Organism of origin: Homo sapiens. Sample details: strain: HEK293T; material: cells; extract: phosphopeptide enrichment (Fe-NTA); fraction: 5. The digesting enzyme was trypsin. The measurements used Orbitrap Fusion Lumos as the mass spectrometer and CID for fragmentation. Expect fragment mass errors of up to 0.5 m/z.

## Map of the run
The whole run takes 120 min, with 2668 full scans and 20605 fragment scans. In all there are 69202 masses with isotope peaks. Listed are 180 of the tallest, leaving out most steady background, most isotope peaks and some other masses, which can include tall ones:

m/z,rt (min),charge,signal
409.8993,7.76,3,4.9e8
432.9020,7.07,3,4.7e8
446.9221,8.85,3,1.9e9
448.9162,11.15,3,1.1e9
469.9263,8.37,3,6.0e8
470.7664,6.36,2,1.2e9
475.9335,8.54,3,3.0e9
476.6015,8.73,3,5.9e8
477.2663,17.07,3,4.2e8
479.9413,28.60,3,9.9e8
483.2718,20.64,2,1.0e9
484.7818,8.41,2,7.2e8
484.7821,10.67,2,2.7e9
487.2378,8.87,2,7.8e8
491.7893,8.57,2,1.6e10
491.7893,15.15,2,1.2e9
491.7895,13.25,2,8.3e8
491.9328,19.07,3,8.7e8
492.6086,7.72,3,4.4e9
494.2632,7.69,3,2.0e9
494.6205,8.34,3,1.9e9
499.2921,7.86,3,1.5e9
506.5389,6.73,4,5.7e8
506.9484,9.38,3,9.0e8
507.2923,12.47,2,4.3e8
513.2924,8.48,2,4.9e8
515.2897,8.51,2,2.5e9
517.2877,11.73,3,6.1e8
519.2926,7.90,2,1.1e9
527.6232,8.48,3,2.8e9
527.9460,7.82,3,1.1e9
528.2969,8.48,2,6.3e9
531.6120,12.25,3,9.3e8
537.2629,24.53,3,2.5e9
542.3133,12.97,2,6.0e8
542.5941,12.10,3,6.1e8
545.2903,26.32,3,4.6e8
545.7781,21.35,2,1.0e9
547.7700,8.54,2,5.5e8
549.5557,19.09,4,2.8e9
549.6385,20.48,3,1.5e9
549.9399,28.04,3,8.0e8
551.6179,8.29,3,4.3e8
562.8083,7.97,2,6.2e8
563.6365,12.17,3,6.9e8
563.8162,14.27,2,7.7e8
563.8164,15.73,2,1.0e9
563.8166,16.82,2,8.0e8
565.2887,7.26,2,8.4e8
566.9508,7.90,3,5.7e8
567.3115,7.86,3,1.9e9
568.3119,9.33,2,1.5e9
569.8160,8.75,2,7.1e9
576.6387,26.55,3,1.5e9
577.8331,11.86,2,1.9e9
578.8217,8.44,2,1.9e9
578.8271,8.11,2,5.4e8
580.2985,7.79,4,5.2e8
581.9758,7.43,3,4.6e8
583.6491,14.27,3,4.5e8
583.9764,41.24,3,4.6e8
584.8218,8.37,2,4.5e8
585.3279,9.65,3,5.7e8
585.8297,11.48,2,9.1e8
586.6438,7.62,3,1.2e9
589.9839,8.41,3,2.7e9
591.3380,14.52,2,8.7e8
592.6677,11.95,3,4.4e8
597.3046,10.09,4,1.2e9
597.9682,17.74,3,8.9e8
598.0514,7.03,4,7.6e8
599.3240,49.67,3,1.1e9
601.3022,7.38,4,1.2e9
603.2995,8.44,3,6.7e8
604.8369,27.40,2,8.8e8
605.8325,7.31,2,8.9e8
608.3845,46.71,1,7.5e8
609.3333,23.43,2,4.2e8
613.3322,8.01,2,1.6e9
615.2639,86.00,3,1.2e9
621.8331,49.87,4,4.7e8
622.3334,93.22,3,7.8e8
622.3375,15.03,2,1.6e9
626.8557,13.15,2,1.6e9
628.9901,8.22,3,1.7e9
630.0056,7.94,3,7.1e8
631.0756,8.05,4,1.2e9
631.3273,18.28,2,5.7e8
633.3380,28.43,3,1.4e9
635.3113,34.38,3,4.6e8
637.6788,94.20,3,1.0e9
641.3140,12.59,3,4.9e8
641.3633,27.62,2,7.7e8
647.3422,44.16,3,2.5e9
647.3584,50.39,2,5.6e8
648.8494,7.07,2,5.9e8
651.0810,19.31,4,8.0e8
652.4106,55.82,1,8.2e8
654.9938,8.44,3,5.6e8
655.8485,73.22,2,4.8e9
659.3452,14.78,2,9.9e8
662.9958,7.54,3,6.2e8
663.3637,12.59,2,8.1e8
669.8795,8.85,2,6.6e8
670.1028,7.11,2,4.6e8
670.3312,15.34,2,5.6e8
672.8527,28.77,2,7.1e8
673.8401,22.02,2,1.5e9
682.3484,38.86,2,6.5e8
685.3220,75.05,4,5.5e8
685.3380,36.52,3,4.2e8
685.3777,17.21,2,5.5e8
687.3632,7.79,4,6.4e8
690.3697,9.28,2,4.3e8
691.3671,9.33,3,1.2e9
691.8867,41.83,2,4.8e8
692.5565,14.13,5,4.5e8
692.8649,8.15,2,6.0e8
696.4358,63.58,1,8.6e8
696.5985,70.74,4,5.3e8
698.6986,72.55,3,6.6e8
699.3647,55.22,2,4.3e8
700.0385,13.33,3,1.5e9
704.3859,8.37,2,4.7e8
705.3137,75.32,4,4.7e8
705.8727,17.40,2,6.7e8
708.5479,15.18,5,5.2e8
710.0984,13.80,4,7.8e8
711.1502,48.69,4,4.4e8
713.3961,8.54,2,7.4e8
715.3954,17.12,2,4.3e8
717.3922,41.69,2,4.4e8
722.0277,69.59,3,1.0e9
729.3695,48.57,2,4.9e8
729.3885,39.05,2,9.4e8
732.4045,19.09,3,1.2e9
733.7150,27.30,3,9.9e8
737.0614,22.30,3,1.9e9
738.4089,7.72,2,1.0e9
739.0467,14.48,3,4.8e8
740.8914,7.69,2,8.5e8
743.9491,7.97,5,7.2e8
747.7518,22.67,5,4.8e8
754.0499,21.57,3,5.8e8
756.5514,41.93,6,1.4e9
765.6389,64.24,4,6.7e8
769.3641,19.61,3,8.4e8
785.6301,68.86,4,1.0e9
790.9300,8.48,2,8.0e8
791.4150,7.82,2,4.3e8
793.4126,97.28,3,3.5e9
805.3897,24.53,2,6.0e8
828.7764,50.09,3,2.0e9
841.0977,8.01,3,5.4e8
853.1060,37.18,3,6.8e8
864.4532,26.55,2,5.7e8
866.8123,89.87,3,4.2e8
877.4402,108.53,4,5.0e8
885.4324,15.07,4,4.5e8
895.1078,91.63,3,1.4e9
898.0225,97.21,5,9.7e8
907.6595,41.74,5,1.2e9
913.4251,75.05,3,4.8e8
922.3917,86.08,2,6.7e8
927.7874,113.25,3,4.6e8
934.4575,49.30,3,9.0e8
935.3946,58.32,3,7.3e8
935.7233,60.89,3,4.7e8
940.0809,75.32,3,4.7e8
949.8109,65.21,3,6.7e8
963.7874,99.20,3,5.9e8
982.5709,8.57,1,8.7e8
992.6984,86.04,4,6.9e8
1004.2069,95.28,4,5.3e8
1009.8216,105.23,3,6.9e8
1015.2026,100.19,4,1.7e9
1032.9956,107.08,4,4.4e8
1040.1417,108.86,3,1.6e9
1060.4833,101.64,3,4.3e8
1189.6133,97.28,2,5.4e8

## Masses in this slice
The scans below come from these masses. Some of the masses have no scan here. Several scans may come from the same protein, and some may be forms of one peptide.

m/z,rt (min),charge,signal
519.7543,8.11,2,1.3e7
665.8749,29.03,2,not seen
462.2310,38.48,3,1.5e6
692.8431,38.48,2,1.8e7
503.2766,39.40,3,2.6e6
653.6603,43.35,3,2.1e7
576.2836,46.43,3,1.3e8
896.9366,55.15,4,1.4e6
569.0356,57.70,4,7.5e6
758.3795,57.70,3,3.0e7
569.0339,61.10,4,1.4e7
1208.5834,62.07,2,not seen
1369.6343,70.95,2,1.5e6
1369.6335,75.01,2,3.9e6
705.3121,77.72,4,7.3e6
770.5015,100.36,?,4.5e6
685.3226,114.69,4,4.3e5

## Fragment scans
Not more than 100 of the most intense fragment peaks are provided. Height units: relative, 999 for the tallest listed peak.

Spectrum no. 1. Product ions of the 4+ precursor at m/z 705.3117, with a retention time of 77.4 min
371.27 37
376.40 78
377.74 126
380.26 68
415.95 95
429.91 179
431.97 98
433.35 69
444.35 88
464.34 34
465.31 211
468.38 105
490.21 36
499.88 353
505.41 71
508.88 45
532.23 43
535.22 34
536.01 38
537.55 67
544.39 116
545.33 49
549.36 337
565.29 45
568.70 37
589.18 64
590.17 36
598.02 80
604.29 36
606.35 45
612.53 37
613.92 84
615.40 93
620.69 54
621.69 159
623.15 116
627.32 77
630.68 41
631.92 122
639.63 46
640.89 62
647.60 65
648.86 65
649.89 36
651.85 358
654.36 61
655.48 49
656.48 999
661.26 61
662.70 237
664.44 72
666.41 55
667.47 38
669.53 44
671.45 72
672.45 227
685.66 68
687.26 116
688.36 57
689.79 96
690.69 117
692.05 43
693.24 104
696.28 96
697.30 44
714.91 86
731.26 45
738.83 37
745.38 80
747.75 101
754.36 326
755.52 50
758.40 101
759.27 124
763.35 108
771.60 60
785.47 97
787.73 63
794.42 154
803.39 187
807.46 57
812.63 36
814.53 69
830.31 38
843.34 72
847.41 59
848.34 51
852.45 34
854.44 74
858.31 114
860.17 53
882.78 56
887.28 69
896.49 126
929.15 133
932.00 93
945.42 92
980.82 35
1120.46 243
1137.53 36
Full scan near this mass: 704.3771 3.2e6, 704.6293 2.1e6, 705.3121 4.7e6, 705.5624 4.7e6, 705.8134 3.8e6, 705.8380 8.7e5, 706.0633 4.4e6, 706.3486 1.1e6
Best hit: [TMT6plex]-HTFSGVAS[Phospho]VES[Phospho]SS[Phospho]GEAFHVGK[TMT6plex]
How sure: 0.50
Next best: [TMT6plex]-HTFSGVAS[Phospho]VES[Phospho]S[Phospho]SGEAFHVGK[TMT6plex] 0.25; [TMT6plex]-HTFSGVAS[Phospho]VESS[Phospho]S[Phospho]GEAFHVGK[TMT6plex] 0.20
Too few site-determining ions to place the modification firmly.
Protein: Alpha-2-HS-glycoprotein (AHSG, P12763, Bos taurus), a common contaminant
Labelled peaks for the first candidate: {"b6^2": 429.91, "y6^2": 444.35, "b7^2": 465.31, "b8-H3PO4^2": 499.88, "y3": 532.23, "b9-H3PO4^2": 549.36, "b10-H3PO4^2": 613.92, "y10-H3PO4^2 or b3": 615.40, "b10^2": 662.70, "y11^2": 747.75, "b5": 759.27, "y12-H2O^2": 803.39, "b6": 858.31, "y14-H3PO4^2": 896.49, "y15-H3PO4^2": 932.00, "y14^2": 945.42}

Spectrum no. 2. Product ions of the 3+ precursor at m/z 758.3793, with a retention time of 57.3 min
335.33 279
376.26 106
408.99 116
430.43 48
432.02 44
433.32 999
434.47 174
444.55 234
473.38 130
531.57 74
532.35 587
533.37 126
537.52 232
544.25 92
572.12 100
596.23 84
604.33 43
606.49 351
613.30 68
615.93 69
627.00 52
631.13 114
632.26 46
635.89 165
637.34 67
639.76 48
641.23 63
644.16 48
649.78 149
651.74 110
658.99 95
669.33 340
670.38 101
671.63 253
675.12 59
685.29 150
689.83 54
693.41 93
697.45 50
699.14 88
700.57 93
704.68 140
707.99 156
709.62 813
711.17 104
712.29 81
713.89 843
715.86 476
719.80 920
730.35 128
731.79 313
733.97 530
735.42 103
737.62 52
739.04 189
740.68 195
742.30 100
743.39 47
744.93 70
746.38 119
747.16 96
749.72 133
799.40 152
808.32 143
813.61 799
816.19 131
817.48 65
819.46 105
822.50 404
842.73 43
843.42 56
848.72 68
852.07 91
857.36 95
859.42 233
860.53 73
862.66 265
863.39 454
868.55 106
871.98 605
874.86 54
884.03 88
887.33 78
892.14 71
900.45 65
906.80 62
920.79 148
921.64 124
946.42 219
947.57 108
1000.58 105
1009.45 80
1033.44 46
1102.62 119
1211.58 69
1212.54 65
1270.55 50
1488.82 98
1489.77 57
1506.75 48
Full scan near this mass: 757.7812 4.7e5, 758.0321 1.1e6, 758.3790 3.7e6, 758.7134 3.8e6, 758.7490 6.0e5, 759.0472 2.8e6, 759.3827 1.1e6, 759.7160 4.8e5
Best hit: [TMT6plex]-SGVASVESSS[Phospho]GEAFHVGK[TMT6plex]
How sure: 0.70
Next best: [TMT6plex]-SGVASVESS[Phospho]SGEAFHVGK[TMT6plex] 0.20; [TMT6plex]-SGVASVES[Phospho]SSGEAFHVGK[TMT6plex] 0.05
Too few site-determining ions to place the modification firmly.
Protein: Alpha-2-HS-glycoprotein (AHSG, P12763, Bos taurus), a common contaminant
Labelled peaks for the first candidate: {"y4^2": 335.33, "y1": 376.26, "y2": 433.32, "y2 13C": 434.47, "b3": 473.38, "y3": 532.35, "y3 13C": 533.37, "b4": 544.25, "b5-H2O": 613.30, "y11-H3PO4^2": 658.99, "y4": 669.33, "y4 13C": 670.38, "y11^2": 707.99, "b6": 730.35, "y5-NH3": 799.40, "y15-H3PO4^2": 852.07, "b7": 859.42, "b7 13C": 860.53, "b17-H3PO4^2": 900.45, "b16^2": 920.79, "b8": 946.42, "b8 13C": 947.57, "b9": 1033.44, "b14-H3PO4": 1506.75}

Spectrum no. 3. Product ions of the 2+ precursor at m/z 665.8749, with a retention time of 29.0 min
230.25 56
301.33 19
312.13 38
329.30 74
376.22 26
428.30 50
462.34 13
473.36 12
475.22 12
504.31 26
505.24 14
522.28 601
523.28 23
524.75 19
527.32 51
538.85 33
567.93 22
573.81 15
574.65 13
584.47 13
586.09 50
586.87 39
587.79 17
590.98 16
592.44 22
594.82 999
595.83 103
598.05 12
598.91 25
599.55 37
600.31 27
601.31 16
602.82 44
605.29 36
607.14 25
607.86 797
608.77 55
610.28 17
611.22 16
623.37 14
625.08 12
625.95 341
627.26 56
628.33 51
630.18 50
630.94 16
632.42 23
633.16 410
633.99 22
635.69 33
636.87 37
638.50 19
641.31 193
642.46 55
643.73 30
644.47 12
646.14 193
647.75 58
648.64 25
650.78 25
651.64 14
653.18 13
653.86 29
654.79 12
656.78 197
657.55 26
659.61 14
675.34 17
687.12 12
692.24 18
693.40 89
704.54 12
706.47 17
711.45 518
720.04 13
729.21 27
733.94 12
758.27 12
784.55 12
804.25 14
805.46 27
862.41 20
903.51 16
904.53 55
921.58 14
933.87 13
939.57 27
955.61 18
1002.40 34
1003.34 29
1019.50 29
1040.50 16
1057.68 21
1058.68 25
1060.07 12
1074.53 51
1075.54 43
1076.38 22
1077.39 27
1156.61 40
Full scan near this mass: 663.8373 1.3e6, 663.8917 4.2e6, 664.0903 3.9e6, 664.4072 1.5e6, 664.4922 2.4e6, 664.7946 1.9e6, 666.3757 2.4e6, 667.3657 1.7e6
Best hit: [TMT6plex]-VVVTT[Phospho]PLHR
How sure: 0.98
Next best: none
Protein: Myb-related protein B (MYBL2, P10244)
Labelled peaks: {"y2": 312.13, "b1": 329.30, "b2": 428.30, "y4-H2O": 504.31, "y4": 522.28, "y4 13C": 523.28, "b3": 527.32, "y5-H3PO4": 605.29, "precursor-H2O^2": 656.78, "b5-H3PO4": 711.45, "y7-H3PO4": 805.46, "y8-H3PO4": 904.53, "b7-H3PO4": 921.58, "y8": 1002.40, "b7": 1019.50, "b8-H3PO4": 1058.68, "b8": 1156.61}

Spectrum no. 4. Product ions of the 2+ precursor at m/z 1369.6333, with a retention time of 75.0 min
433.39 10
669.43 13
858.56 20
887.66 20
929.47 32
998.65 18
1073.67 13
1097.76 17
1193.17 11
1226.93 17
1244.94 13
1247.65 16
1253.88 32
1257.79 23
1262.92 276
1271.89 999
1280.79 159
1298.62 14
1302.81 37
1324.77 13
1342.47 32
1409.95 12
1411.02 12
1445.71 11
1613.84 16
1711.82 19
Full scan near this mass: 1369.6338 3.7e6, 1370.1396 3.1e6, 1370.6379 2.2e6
Best hit: [TMT6plex]-HTFSGVAS[Phospho]VES[Phospho]SSGEAFHVGK[TMT6plex]
How sure: 0.75
Next best: [TMT6plex]-HTFSGVAS[Phospho]VESSS[Phospho]GEAFHVGK[TMT6plex] 0.05; [TMT6plex]-HTFSGVAS[Phospho]VESS[Phospho]SGEAFHVGK[TMT6plex] 0.05
Too few site-determining ions to place the modification firmly.
Protein: Alpha-2-HS-glycoprotein (AHSG, P12763, Bos taurus), a common contaminant
Labelled peaks for the first candidate: {"y2": 433.39, "y4": 669.43, "b6": 858.56, "y6": 887.66, "b7": 929.47, "b8-H3PO4": 998.65, "y8": 1073.67, "b9-H3PO4": 1097.76, "b10": 1324.77, "y12-H3PO4": 1445.71, "y14-H3PO4": 1711.82}

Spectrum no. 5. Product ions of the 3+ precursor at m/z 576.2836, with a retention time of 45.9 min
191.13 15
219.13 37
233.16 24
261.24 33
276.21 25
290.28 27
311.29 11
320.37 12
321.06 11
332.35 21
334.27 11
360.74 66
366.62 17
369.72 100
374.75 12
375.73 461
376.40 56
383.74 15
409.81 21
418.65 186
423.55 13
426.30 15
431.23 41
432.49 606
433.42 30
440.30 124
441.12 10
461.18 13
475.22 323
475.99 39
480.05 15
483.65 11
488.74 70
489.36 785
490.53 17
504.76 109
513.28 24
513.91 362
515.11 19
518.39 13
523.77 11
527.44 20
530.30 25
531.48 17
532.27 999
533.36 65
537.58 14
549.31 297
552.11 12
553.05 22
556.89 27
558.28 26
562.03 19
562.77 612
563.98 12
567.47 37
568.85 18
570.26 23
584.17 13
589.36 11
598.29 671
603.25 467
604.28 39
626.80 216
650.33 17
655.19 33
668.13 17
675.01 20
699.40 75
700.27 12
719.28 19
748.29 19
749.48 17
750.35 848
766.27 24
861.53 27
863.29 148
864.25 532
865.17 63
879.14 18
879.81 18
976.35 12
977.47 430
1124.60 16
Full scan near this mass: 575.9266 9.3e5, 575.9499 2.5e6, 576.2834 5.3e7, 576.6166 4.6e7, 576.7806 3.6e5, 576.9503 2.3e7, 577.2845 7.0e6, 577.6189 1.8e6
Best hit: [TMT6plex]-PSSS[Phospho]PVIFAGGQDR
How sure: 0.50
Next best: [TMT6plex]-PS[Phospho]SSPVIFAGGQDR 0.30; [TMT6plex]-PSS[Phospho]SPVIFAGGQDR 0.15
Too few site-determining ions to place the modification firmly.
Protein: Poly(rC)-binding protein 2 (PCBP2, Q15366)
Labelled peaks for the first candidate: {"y2": 290.28, "y7^2": 375.73, "y8^2": 432.49, "b7-H3PO4^2": 440.30, "y4": 475.22, "b7^2": 489.36, "b8-H3PO4^2": 513.91, "y10^2": 530.30, "y5": 532.27, "y5 13C": 533.36, "b9-H3PO4^2": 549.31, "b8^2": 562.77, "b4-H3PO4": 570.26, "b9^2": 598.29, "y6": 603.25, "y6 13C": 604.28, "b10^2": 626.80, "y7": 750.35, "y8": 863.29, "b6": 864.25, "b6 13C": 865.17, "b7": 977.47}

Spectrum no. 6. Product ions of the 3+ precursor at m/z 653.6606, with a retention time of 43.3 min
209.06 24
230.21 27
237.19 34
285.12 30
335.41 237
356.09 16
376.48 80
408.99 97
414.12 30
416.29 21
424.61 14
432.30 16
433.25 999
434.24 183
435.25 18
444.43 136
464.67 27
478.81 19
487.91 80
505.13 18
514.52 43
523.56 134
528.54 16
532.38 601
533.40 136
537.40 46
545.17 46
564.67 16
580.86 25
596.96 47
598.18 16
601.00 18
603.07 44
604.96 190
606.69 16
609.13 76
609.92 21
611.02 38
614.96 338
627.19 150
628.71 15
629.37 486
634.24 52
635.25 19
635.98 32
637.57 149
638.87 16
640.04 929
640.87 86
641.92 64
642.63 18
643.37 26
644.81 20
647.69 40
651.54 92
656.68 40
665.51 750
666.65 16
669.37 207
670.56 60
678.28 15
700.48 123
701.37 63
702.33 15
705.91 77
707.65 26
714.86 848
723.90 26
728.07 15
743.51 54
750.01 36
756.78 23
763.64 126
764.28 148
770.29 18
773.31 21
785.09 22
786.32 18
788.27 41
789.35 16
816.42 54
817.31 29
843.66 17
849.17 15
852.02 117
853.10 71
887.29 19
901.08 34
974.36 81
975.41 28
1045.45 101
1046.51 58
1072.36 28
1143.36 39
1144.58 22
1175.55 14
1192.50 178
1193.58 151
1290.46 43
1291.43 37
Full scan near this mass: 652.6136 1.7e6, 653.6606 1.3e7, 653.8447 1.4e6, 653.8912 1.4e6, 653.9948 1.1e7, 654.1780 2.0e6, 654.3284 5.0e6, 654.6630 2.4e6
Best hit: [TMT6plex]-SVESS[Phospho]SGEAFHVGK[TMT6plex]
How sure: 0.45
Next best: [TMT6plex]-SVES[Phospho]SSGEAFHVGK[TMT6plex] 0.40; [TMT6plex]-SVESSS[Phospho]GEAFHVGK[TMT6plex] 0.15
Too few site-determining ions to place the modification firmly.
Protein: Alpha-2-HS-glycoprotein (AHSG, P12763, Bos taurus), a common contaminant
Labelled peaks for the first candidate: {"y4^2": 335.41, "y1": 376.48, "y5^2": 408.99, "y2": 433.25, "y2 13C": 434.24, "y6^2": 444.43, "b8-H3PO4^2": 487.91, "b9-H3PO4^2": 523.56, "y3": 532.38, "y3 13C": 533.40, "b3": 545.17, "y9^2": 580.86, "b10-H3PO4^2": 596.96, "b11-H3PO4^2": 665.51, "y4": 669.37, "y4 13C": 670.56, "b13-H3PO4^2": 743.51, "b12^2": 764.28, "b6-H3PO4": 788.27, "b6-H3PO4 13C": 789.35, "y5": 816.42, "y5 13C": 817.31, "b8-H3PO4": 974.36, "b8-H3PO4 13C": 975.41, "b9-H3PO4": 1045.45, "b9-H3PO4 13C": 1046.51, "b8": 1072.36, "b9": 1143.36, "b10-H3PO4": 1192.50, "b10-H3PO4 13C": 1193.58, "b10": 1290.46, "b10 13C": 1291.43}

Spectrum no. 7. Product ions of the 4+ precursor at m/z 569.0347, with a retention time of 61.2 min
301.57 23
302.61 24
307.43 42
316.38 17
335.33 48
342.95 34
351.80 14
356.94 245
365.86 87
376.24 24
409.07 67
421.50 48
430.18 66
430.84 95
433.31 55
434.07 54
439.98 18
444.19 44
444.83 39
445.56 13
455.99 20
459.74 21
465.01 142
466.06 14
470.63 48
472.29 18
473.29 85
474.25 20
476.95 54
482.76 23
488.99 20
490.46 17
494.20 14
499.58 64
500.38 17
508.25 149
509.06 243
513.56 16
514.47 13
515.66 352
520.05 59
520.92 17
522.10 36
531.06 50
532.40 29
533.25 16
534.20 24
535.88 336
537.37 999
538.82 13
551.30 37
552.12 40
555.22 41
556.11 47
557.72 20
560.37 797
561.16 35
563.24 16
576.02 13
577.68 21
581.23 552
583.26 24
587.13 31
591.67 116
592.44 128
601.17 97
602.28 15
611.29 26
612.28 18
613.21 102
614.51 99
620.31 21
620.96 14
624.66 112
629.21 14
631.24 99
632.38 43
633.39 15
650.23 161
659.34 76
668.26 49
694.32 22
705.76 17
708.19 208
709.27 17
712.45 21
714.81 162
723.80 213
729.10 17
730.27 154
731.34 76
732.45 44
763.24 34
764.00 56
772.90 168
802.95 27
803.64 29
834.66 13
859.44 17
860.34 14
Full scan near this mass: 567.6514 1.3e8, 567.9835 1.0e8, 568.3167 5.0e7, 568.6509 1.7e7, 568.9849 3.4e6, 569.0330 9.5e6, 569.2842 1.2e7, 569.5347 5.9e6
Best hit: [TMT6plex]-SGVASVES[Phospho]SSGEAFHVGK[TMT6plex]
How sure: 0.80
Next best: [TMT6plex]-SGVASVESS[Phospho]SGEAFHVGK[TMT6plex] 0.15
Too few site-determining ions to place the modification firmly.
Protein: Alpha-2-HS-glycoprotein (AHSG, P12763, Bos taurus), a common contaminant
Labelled peaks for the first candidate: {"y1": 376.24, "y2": 433.31, "b3": 473.29, "b3 13C": 474.25, "b9-H3PO4^2": 508.25, "y13-H3PO4^3 or y12^3": 515.66, "y3": 532.40, "y8^2": 537.37, "y9^2": 581.23, "b10-H2O^2": 591.67, "y15^3 or b10^2": 601.17, "b5-H2O": 613.21, "y10^2": 624.66, "b5": 631.24, "b5 13C": 632.38, "y11^2": 708.19, "b6": 730.27, "b6 13C": 731.34}

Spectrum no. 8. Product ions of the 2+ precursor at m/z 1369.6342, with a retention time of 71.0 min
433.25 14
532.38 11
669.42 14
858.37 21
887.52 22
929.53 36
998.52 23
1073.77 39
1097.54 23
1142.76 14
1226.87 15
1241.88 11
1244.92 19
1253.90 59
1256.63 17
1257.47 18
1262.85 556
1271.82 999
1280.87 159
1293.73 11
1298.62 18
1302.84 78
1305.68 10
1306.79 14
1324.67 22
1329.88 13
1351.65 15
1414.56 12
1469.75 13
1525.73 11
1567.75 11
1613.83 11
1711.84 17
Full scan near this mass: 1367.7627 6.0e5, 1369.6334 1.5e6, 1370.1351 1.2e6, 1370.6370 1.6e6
Best hit: [TMT6plex]-HTFSGVAS[Phospho]VESSS[Phospho]GEAFHVGK[TMT6plex]
How sure: 0.45
Next best: [TMT6plex]-HTFSGVAS[Phospho]VESS[Phospho]SGEAFHVGK[TMT6plex] 0.20; [TMT6plex]-HTFSGVAS[Phospho]VES[Phospho]SSGEAFHVGK[TMT6plex] 0.15
Too few site-determining ions to place the modification firmly.
Protein: Alpha-2-HS-glycoprotein (AHSG, P12763, Bos taurus), a common contaminant, if the peptide is right
Labelled peaks for the first candidate: {"y2": 433.25, "y3": 532.38, "y4": 669.42, "b6": 858.37, "y6": 887.52, "b7": 929.53, "b8-H3PO4": 998.52, "y8": 1073.77, "b9-H3PO4": 1097.54, "b10": 1324.67, "y12-H2O": 1525.73, "b13-H3PO4": 1567.75, "y14-H3PO4": 1711.84}

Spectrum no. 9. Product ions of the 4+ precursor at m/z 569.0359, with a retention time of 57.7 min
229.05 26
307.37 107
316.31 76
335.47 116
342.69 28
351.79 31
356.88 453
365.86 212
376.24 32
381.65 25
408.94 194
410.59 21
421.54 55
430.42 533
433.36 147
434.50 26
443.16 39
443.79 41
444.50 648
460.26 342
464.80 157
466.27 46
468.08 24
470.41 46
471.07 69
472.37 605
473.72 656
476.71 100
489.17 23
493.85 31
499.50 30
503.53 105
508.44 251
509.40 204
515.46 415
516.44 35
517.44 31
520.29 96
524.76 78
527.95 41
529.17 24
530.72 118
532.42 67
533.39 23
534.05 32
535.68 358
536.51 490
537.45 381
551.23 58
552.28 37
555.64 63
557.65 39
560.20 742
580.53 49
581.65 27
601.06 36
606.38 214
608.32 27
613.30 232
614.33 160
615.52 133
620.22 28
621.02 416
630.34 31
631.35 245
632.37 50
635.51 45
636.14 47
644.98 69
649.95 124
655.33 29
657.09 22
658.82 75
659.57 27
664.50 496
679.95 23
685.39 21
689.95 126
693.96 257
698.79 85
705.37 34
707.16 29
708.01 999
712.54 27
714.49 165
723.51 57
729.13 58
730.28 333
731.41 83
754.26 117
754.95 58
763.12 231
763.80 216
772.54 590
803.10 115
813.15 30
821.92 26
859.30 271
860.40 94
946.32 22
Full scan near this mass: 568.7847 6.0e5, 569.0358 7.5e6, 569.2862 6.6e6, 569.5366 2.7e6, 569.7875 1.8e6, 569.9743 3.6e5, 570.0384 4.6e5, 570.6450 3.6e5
Best hit: [TMT6plex]-SGVASVESSS[Phospho]GEAFHVGK[TMT6plex]
How sure: 0.60
Next best: [TMT6plex]-SGVASVESS[Phospho]SGEAFHVGK[TMT6plex] 0.30; [TMT6plex]-SGVASVES[Phospho]SSGEAFHVGK[TMT6plex] 0.10
Too few site-determining ions to place the modification firmly.
Protein: Alpha-2-HS-glycoprotein (AHSG, P12763, Bos taurus), a common contaminant
Labelled peaks for the first candidate: {"y1": 376.24, "y5^2": 408.94, "y2": 433.36, "y2 13C": 434.50, "y6^2": 444.50, "y11^3": 472.37, "y12^3": 515.46, "y3": 532.42, "y3 13C": 533.39, "b5-H2O": 613.30, "y9^2": 621.02, "b5": 631.35, "b5 13C": 632.37, "y10^2": 664.50, "b12^2": 693.96, "y11^2": 708.01, "b6": 730.28, "b6 13C": 731.41, "b14-H3PO4^2": 754.26, "y12^2": 772.54, "b14^2": 803.10, "b7": 859.30, "b7 13C": 860.40, "b8": 946.32}

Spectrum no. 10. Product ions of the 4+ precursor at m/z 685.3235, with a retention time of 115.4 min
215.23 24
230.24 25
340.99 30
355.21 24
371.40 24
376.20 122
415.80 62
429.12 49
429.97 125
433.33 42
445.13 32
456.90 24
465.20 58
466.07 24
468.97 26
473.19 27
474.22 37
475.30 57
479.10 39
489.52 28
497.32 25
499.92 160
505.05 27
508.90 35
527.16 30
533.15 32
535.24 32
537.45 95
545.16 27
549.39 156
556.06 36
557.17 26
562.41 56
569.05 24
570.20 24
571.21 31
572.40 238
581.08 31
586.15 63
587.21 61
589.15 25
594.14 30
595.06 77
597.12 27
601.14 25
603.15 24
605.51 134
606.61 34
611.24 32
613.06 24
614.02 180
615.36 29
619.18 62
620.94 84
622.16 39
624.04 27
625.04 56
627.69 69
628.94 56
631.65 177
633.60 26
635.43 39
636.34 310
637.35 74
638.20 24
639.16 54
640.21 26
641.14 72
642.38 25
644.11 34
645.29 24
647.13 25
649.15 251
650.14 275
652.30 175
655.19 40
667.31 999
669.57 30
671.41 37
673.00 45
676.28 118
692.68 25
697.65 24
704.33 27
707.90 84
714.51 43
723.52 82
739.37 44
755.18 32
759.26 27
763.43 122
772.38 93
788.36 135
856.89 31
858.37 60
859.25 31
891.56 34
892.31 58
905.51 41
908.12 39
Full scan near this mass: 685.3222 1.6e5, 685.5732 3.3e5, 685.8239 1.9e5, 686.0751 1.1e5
Best hit: [TMT6plex]-HTFSGVAS[Phospho]VES[Phospho]SSGEAFHVGK[TMT6plex]
How sure: 0.30
Next best: [TMT6plex]-HTFSGVAS[Phospho]VESSS[Phospho]GEAFHVGK[TMT6plex] 0.30; [TMT6plex]-HTFSGVAS[Phospho]VESS[Phospho]SGEAFHVGK[TMT6plex] 0.25
Too few site-determining ions to place the modification firmly.
Protein: Alpha-2-HS-glycoprotein (AHSG, P12763, Bos taurus), a common contaminant
Labelled peaks for the first candidate: {"y1": 376.20, "b6^2": 429.97, "y2": 433.33, "b8-H3PO4^2": 499.92, "y8^2": 537.45, "b10-H3PO4^2": 614.02, "y4-NH3": 652.30, "y11^2": 707.90, "y12-H3PO4^2": 723.52, "y12-H2O^2 or b19-H2O^3": 763.43, "y12^2": 772.38, "b20^3": 788.36, "b6": 858.37, "b6 13C": 859.25}

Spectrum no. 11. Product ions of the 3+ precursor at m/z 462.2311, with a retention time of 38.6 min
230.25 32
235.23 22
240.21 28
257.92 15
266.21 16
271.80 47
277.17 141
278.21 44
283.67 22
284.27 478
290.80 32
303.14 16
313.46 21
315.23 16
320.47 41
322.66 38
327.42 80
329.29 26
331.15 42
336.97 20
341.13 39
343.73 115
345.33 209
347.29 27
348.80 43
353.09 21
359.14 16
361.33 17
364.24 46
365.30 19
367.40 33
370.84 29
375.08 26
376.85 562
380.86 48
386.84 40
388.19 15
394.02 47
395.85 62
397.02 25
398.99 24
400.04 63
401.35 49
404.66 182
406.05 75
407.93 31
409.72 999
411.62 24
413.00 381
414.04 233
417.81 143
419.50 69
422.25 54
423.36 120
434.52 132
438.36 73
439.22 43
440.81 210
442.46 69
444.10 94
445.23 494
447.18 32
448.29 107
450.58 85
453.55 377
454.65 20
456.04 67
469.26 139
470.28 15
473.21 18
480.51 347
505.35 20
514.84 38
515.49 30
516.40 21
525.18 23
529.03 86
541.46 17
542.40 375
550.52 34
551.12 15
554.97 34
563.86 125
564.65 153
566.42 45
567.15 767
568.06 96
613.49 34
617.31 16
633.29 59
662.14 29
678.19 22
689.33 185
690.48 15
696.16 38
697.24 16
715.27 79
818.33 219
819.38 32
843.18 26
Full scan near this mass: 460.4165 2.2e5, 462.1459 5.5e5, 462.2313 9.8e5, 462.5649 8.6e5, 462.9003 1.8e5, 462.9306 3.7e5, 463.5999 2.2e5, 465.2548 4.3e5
Best hit: [TMT6plex]-LAQFEPS[Phospho]QR
How sure: 0.99
Next best: none
Protein: ATP-dependent RNA helicase A (DHX9, Q08211)
Labelled peaks: {"y4^2": 284.27, "b4^2": 345.33, "b5^2": 409.72, "y4-H3PO4": 469.26, "y4-H3PO4 13C": 470.28, "y4": 567.15, "y4 13C": 568.06, "b4": 689.33, "b4 13C": 690.48, "y5": 696.16, "y5 13C": 697.24, "b5": 818.33, "b5 13C": 819.38, "y6": 843.18}

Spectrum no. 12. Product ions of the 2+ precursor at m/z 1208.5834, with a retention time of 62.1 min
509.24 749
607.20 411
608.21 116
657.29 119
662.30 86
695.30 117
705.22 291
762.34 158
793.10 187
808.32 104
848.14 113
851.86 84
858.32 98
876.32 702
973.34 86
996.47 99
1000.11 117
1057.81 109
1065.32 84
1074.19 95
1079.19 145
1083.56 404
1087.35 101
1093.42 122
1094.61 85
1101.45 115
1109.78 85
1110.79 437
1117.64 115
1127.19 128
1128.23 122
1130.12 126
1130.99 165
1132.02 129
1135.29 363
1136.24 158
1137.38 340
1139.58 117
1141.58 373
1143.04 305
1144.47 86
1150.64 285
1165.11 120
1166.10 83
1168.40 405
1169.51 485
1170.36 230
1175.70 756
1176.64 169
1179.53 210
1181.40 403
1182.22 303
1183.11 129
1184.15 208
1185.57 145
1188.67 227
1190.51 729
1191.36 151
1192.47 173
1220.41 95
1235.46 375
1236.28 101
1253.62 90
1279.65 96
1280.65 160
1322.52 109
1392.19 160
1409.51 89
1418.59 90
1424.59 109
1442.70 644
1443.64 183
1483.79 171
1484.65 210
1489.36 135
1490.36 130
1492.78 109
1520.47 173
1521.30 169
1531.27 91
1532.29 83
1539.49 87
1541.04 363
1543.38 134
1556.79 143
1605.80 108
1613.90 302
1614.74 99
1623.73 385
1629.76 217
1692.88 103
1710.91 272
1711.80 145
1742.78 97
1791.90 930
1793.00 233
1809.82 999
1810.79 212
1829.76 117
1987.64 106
Best hit: [TMT6plex]-TSASEGNPYVSSTLSVPAS[Phospho]PR
How sure: 0.99
Next best: none
Protein: Pleckstrin homology-like domain family B member 2 (PHLDB2, Q86SQ0)
Labelled peaks: {"y5-H3PO4": 509.24, "y5": 607.20, "y7-H3PO4": 695.30, "b5": 705.22, "b6": 762.34, "y7": 793.10, "y8-H3PO4": 808.32, "b7-H2O": 858.32, "b7": 876.32, "b8": 973.34, "y10-H3PO4": 996.47, "y19^2": 1000.11, "y11-H3PO4": 1083.56, "y11": 1181.40, "y11 13C": 1182.22, "b10": 1235.46, "b10 13C": 1236.28, "y12": 1280.65, "b11": 1322.52, "b12": 1409.51, "y14-H3PO4": 1442.70, "b13-H2O": 1492.78, "y15-H3PO4": 1556.79, "b14-H2O": 1605.80, "y16-H3PO4": 1613.90, "y16-H3PO4 13C": 1614.74, "b14": 1623.73, "b15-H2O": 1692.88, "b15": 1710.91, "y17-H3PO4": 1742.78, "b16-H2O": 1791.90, "b16-H2O 13C": 1793.00, "b16": 1809.82, "b16 13C": 1810.79, "y18-H3PO4": 1829.76}

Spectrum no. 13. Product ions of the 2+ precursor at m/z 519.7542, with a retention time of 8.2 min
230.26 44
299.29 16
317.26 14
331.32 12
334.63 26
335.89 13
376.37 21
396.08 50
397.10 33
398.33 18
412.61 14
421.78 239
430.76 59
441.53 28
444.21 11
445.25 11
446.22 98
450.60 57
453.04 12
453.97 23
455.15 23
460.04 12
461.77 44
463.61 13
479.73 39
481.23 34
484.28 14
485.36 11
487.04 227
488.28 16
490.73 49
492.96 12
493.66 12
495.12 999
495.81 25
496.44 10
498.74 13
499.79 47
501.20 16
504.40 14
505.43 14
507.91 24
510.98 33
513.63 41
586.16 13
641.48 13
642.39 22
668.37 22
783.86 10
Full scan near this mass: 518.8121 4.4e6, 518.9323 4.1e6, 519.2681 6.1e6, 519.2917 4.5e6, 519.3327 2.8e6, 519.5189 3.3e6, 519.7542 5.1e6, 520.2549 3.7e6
Best hit: unidentified

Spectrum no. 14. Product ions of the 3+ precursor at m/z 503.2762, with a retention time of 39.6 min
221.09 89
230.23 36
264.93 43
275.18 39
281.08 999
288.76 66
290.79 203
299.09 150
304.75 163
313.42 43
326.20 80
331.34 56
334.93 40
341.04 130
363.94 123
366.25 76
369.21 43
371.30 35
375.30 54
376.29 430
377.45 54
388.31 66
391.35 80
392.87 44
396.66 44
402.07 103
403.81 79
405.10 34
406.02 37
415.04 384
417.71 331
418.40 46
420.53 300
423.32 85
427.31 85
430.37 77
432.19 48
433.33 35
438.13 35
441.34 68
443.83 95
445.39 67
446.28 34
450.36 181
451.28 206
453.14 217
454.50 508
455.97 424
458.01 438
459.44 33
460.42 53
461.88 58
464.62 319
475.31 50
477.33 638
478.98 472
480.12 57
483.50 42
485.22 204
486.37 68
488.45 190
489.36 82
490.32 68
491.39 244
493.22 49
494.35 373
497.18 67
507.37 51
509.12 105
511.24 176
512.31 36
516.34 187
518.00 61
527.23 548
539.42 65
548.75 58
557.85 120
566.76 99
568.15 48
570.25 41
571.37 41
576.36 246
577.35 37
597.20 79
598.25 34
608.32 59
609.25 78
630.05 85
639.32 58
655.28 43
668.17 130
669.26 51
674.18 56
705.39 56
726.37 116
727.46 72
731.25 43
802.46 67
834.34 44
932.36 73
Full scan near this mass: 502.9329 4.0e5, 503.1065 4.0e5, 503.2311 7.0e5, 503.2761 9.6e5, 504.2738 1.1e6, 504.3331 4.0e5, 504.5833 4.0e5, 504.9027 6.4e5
Best hit: [TMT6plex]-TPT[Phospho]PPEVTK[TMT6plex]
How sure: 0.75
Next best: [TMT6plex]-T[Phospho]PTPPEVTK[TMT6plex] 0.25
Too few site-determining ions to place the modification firmly.
Protein: Spindle and kinetochore-associated protein 3 (SKA3, Q8IX90)
Labelled peaks for the first candidate: {"b4-H3PO4^2": 304.75, "b1": 331.34, "y1": 376.29, "y1 13C": 377.45, "y5^2 or b5^2": 402.07, "b6-H3PO4^2": 417.71, "y6^2": 450.36, "b6-H2O^2": 458.01, "y2": 477.33, "b3-H3PO4": 511.24, "b3-H3PO4 13C": 512.31, "b7^2": 516.34, "b8-H2O^2": 557.85, "b8^2": 566.76, "y3": 576.36, "y3 13C": 577.35, "b4-H3PO4": 608.32, "b3": 609.25, "y5": 802.46, "b6": 932.36}

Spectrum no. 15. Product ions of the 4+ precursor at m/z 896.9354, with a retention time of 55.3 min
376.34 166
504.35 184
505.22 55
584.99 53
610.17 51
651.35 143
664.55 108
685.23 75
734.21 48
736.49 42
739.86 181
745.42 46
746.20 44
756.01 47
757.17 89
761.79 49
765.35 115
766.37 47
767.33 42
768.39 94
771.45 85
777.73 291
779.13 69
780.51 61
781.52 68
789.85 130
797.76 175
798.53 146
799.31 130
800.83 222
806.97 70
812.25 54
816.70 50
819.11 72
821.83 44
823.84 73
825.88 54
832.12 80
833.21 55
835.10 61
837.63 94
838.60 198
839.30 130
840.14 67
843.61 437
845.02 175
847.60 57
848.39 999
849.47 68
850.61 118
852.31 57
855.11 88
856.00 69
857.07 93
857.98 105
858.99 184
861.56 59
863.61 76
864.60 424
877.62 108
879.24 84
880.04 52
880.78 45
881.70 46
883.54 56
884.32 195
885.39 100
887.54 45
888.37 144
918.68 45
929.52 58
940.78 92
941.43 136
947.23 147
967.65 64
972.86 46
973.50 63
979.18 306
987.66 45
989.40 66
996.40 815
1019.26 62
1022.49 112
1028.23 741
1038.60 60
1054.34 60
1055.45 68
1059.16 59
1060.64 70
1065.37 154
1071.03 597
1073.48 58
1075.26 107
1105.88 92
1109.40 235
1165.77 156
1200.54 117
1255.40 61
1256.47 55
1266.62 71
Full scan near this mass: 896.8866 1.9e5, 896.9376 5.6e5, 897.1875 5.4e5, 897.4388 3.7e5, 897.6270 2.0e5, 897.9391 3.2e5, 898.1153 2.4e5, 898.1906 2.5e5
Best hit: [TMT6plex]-K[TMT6plex]NS[Phospho]VHEQEAINSDPELSNC[Carbamidomethyl]ENFQK[TMT6plex]
How sure: 0.50
Next best: [TMT6plex]-K[TMT6plex]NSVHEQEAINS[Phospho]DPELSNC[Carbamidomethyl]ENFQK[TMT6plex] 0.35; [TMT6plex]-K[TMT6plex]NSVHEQEAINSDPELS[Phospho]NC[Carbamidomethyl]ENFQK[TMT6plex] 0.15
Too few site-determining ions to place the modification firmly.
Protein: Spindle and kinetochore-associated protein 3 (SKA3, Q8IX90)
Labelled peaks for the first candidate: {"y1": 376.34, "y2": 504.35, "y2 13C": 505.22, "y3": 651.35, "b15^3": 739.86, "y4": 765.35, "y4 13C": 766.37, "b16^3": 777.73, "b13-H3PO4^2 or y14-H2O^2": 947.23, "b4": 967.65, "b21^3": 979.18, "b13^2": 996.40, "b22^3": 1028.23, "b15^2": 1109.40, "b16^2": 1165.77}

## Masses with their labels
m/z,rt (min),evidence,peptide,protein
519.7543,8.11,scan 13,no label,-
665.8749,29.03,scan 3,[TMT6plex]-VVVTT[Phospho]PLHR,MYBL2
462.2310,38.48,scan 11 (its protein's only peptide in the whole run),[TMT6plex]-LAQFEPS[Phospho]QR,DHX9 (rests on one peptide)
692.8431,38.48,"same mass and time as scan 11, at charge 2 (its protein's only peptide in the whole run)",[TMT6plex]-LAQFEPS[Phospho]QR,DHX9 (rests on one peptide)
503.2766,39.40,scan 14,[TMT6plex]-TPT[Phospho]PPEVTK[TMT6plex] (site uncertain),SKA3
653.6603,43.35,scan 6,[TMT6plex]-SVESS[Phospho]SGEAFHVGK[TMT6plex] (site uncertain),"AHSG of Bos taurus, a contaminant"
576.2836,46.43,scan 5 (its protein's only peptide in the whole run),[TMT6plex]-PSSS[Phospho]PVIFAGGQDR (site uncertain),PCBP2 (rests on one peptide)
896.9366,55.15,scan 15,[TMT6plex]-K[TMT6plex]NS[Phospho]VHEQEAINSDPELSNC[Carbamidomethyl]ENFQK[TMT6plex] (site uncertain),SKA3
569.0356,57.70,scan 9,[TMT6plex]-SGVASVESSS[Phospho]GEAFHVGK[TMT6plex] (site uncertain),"AHSG of Bos taurus, a contaminant"
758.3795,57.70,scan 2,[TMT6plex]-SGVASVESSS[Phospho]GEAFHVGK[TMT6plex] (site uncertain),"AHSG of Bos taurus, a contaminant"
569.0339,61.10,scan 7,[TMT6plex]-SGVASVES[Phospho]SSGEAFHVGK[TMT6plex] (site uncertain),"AHSG of Bos taurus, a contaminant"
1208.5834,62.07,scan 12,[TMT6plex]-TSASEGNPYVSSTLSVPAS[Phospho]PR,PHLDB2
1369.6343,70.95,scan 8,[TMT6plex]-HTFSGVAS[Phospho]VESSS[Phospho]GEAFHVGK[TMT6plex] (only a guess),"AHSG of Bos taurus, a contaminant, if the peptide is right"
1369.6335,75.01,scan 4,[TMT6plex]-HTFSGVAS[Phospho]VES[Phospho]SSGEAFHVGK[TMT6plex] (site uncertain),"AHSG of Bos taurus, a contaminant"
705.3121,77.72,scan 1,[TMT6plex]-HTFSGVAS[Phospho]VES[Phospho]SS[Phospho]GEAFHVGK[TMT6plex] (site uncertain),"AHSG of Bos taurus, a contaminant"
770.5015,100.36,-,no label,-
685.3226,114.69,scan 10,[TMT6plex]-HTFSGVAS[Phospho]VES[Phospho]SSGEAFHVGK[TMT6plex] (site uncertain),"AHSG of Bos taurus, a contaminant"

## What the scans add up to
- Scans 1, 2, 4, 6, 7, 9 and 10: 3 peptides of Alpha-2-HS-glycoprotein (AHSG, P12763, Bos taurus), a common contaminant. These scans cover residues 313-333 of its 359 residues. Scan 8 may belong here too.
- Scans 14 and 15: 2 peptides of Spindle and kinetochore-associated protein 3 (SKA3, Q8IX90). These scans cover residues 108-131 and 358-366 of its 412 residues.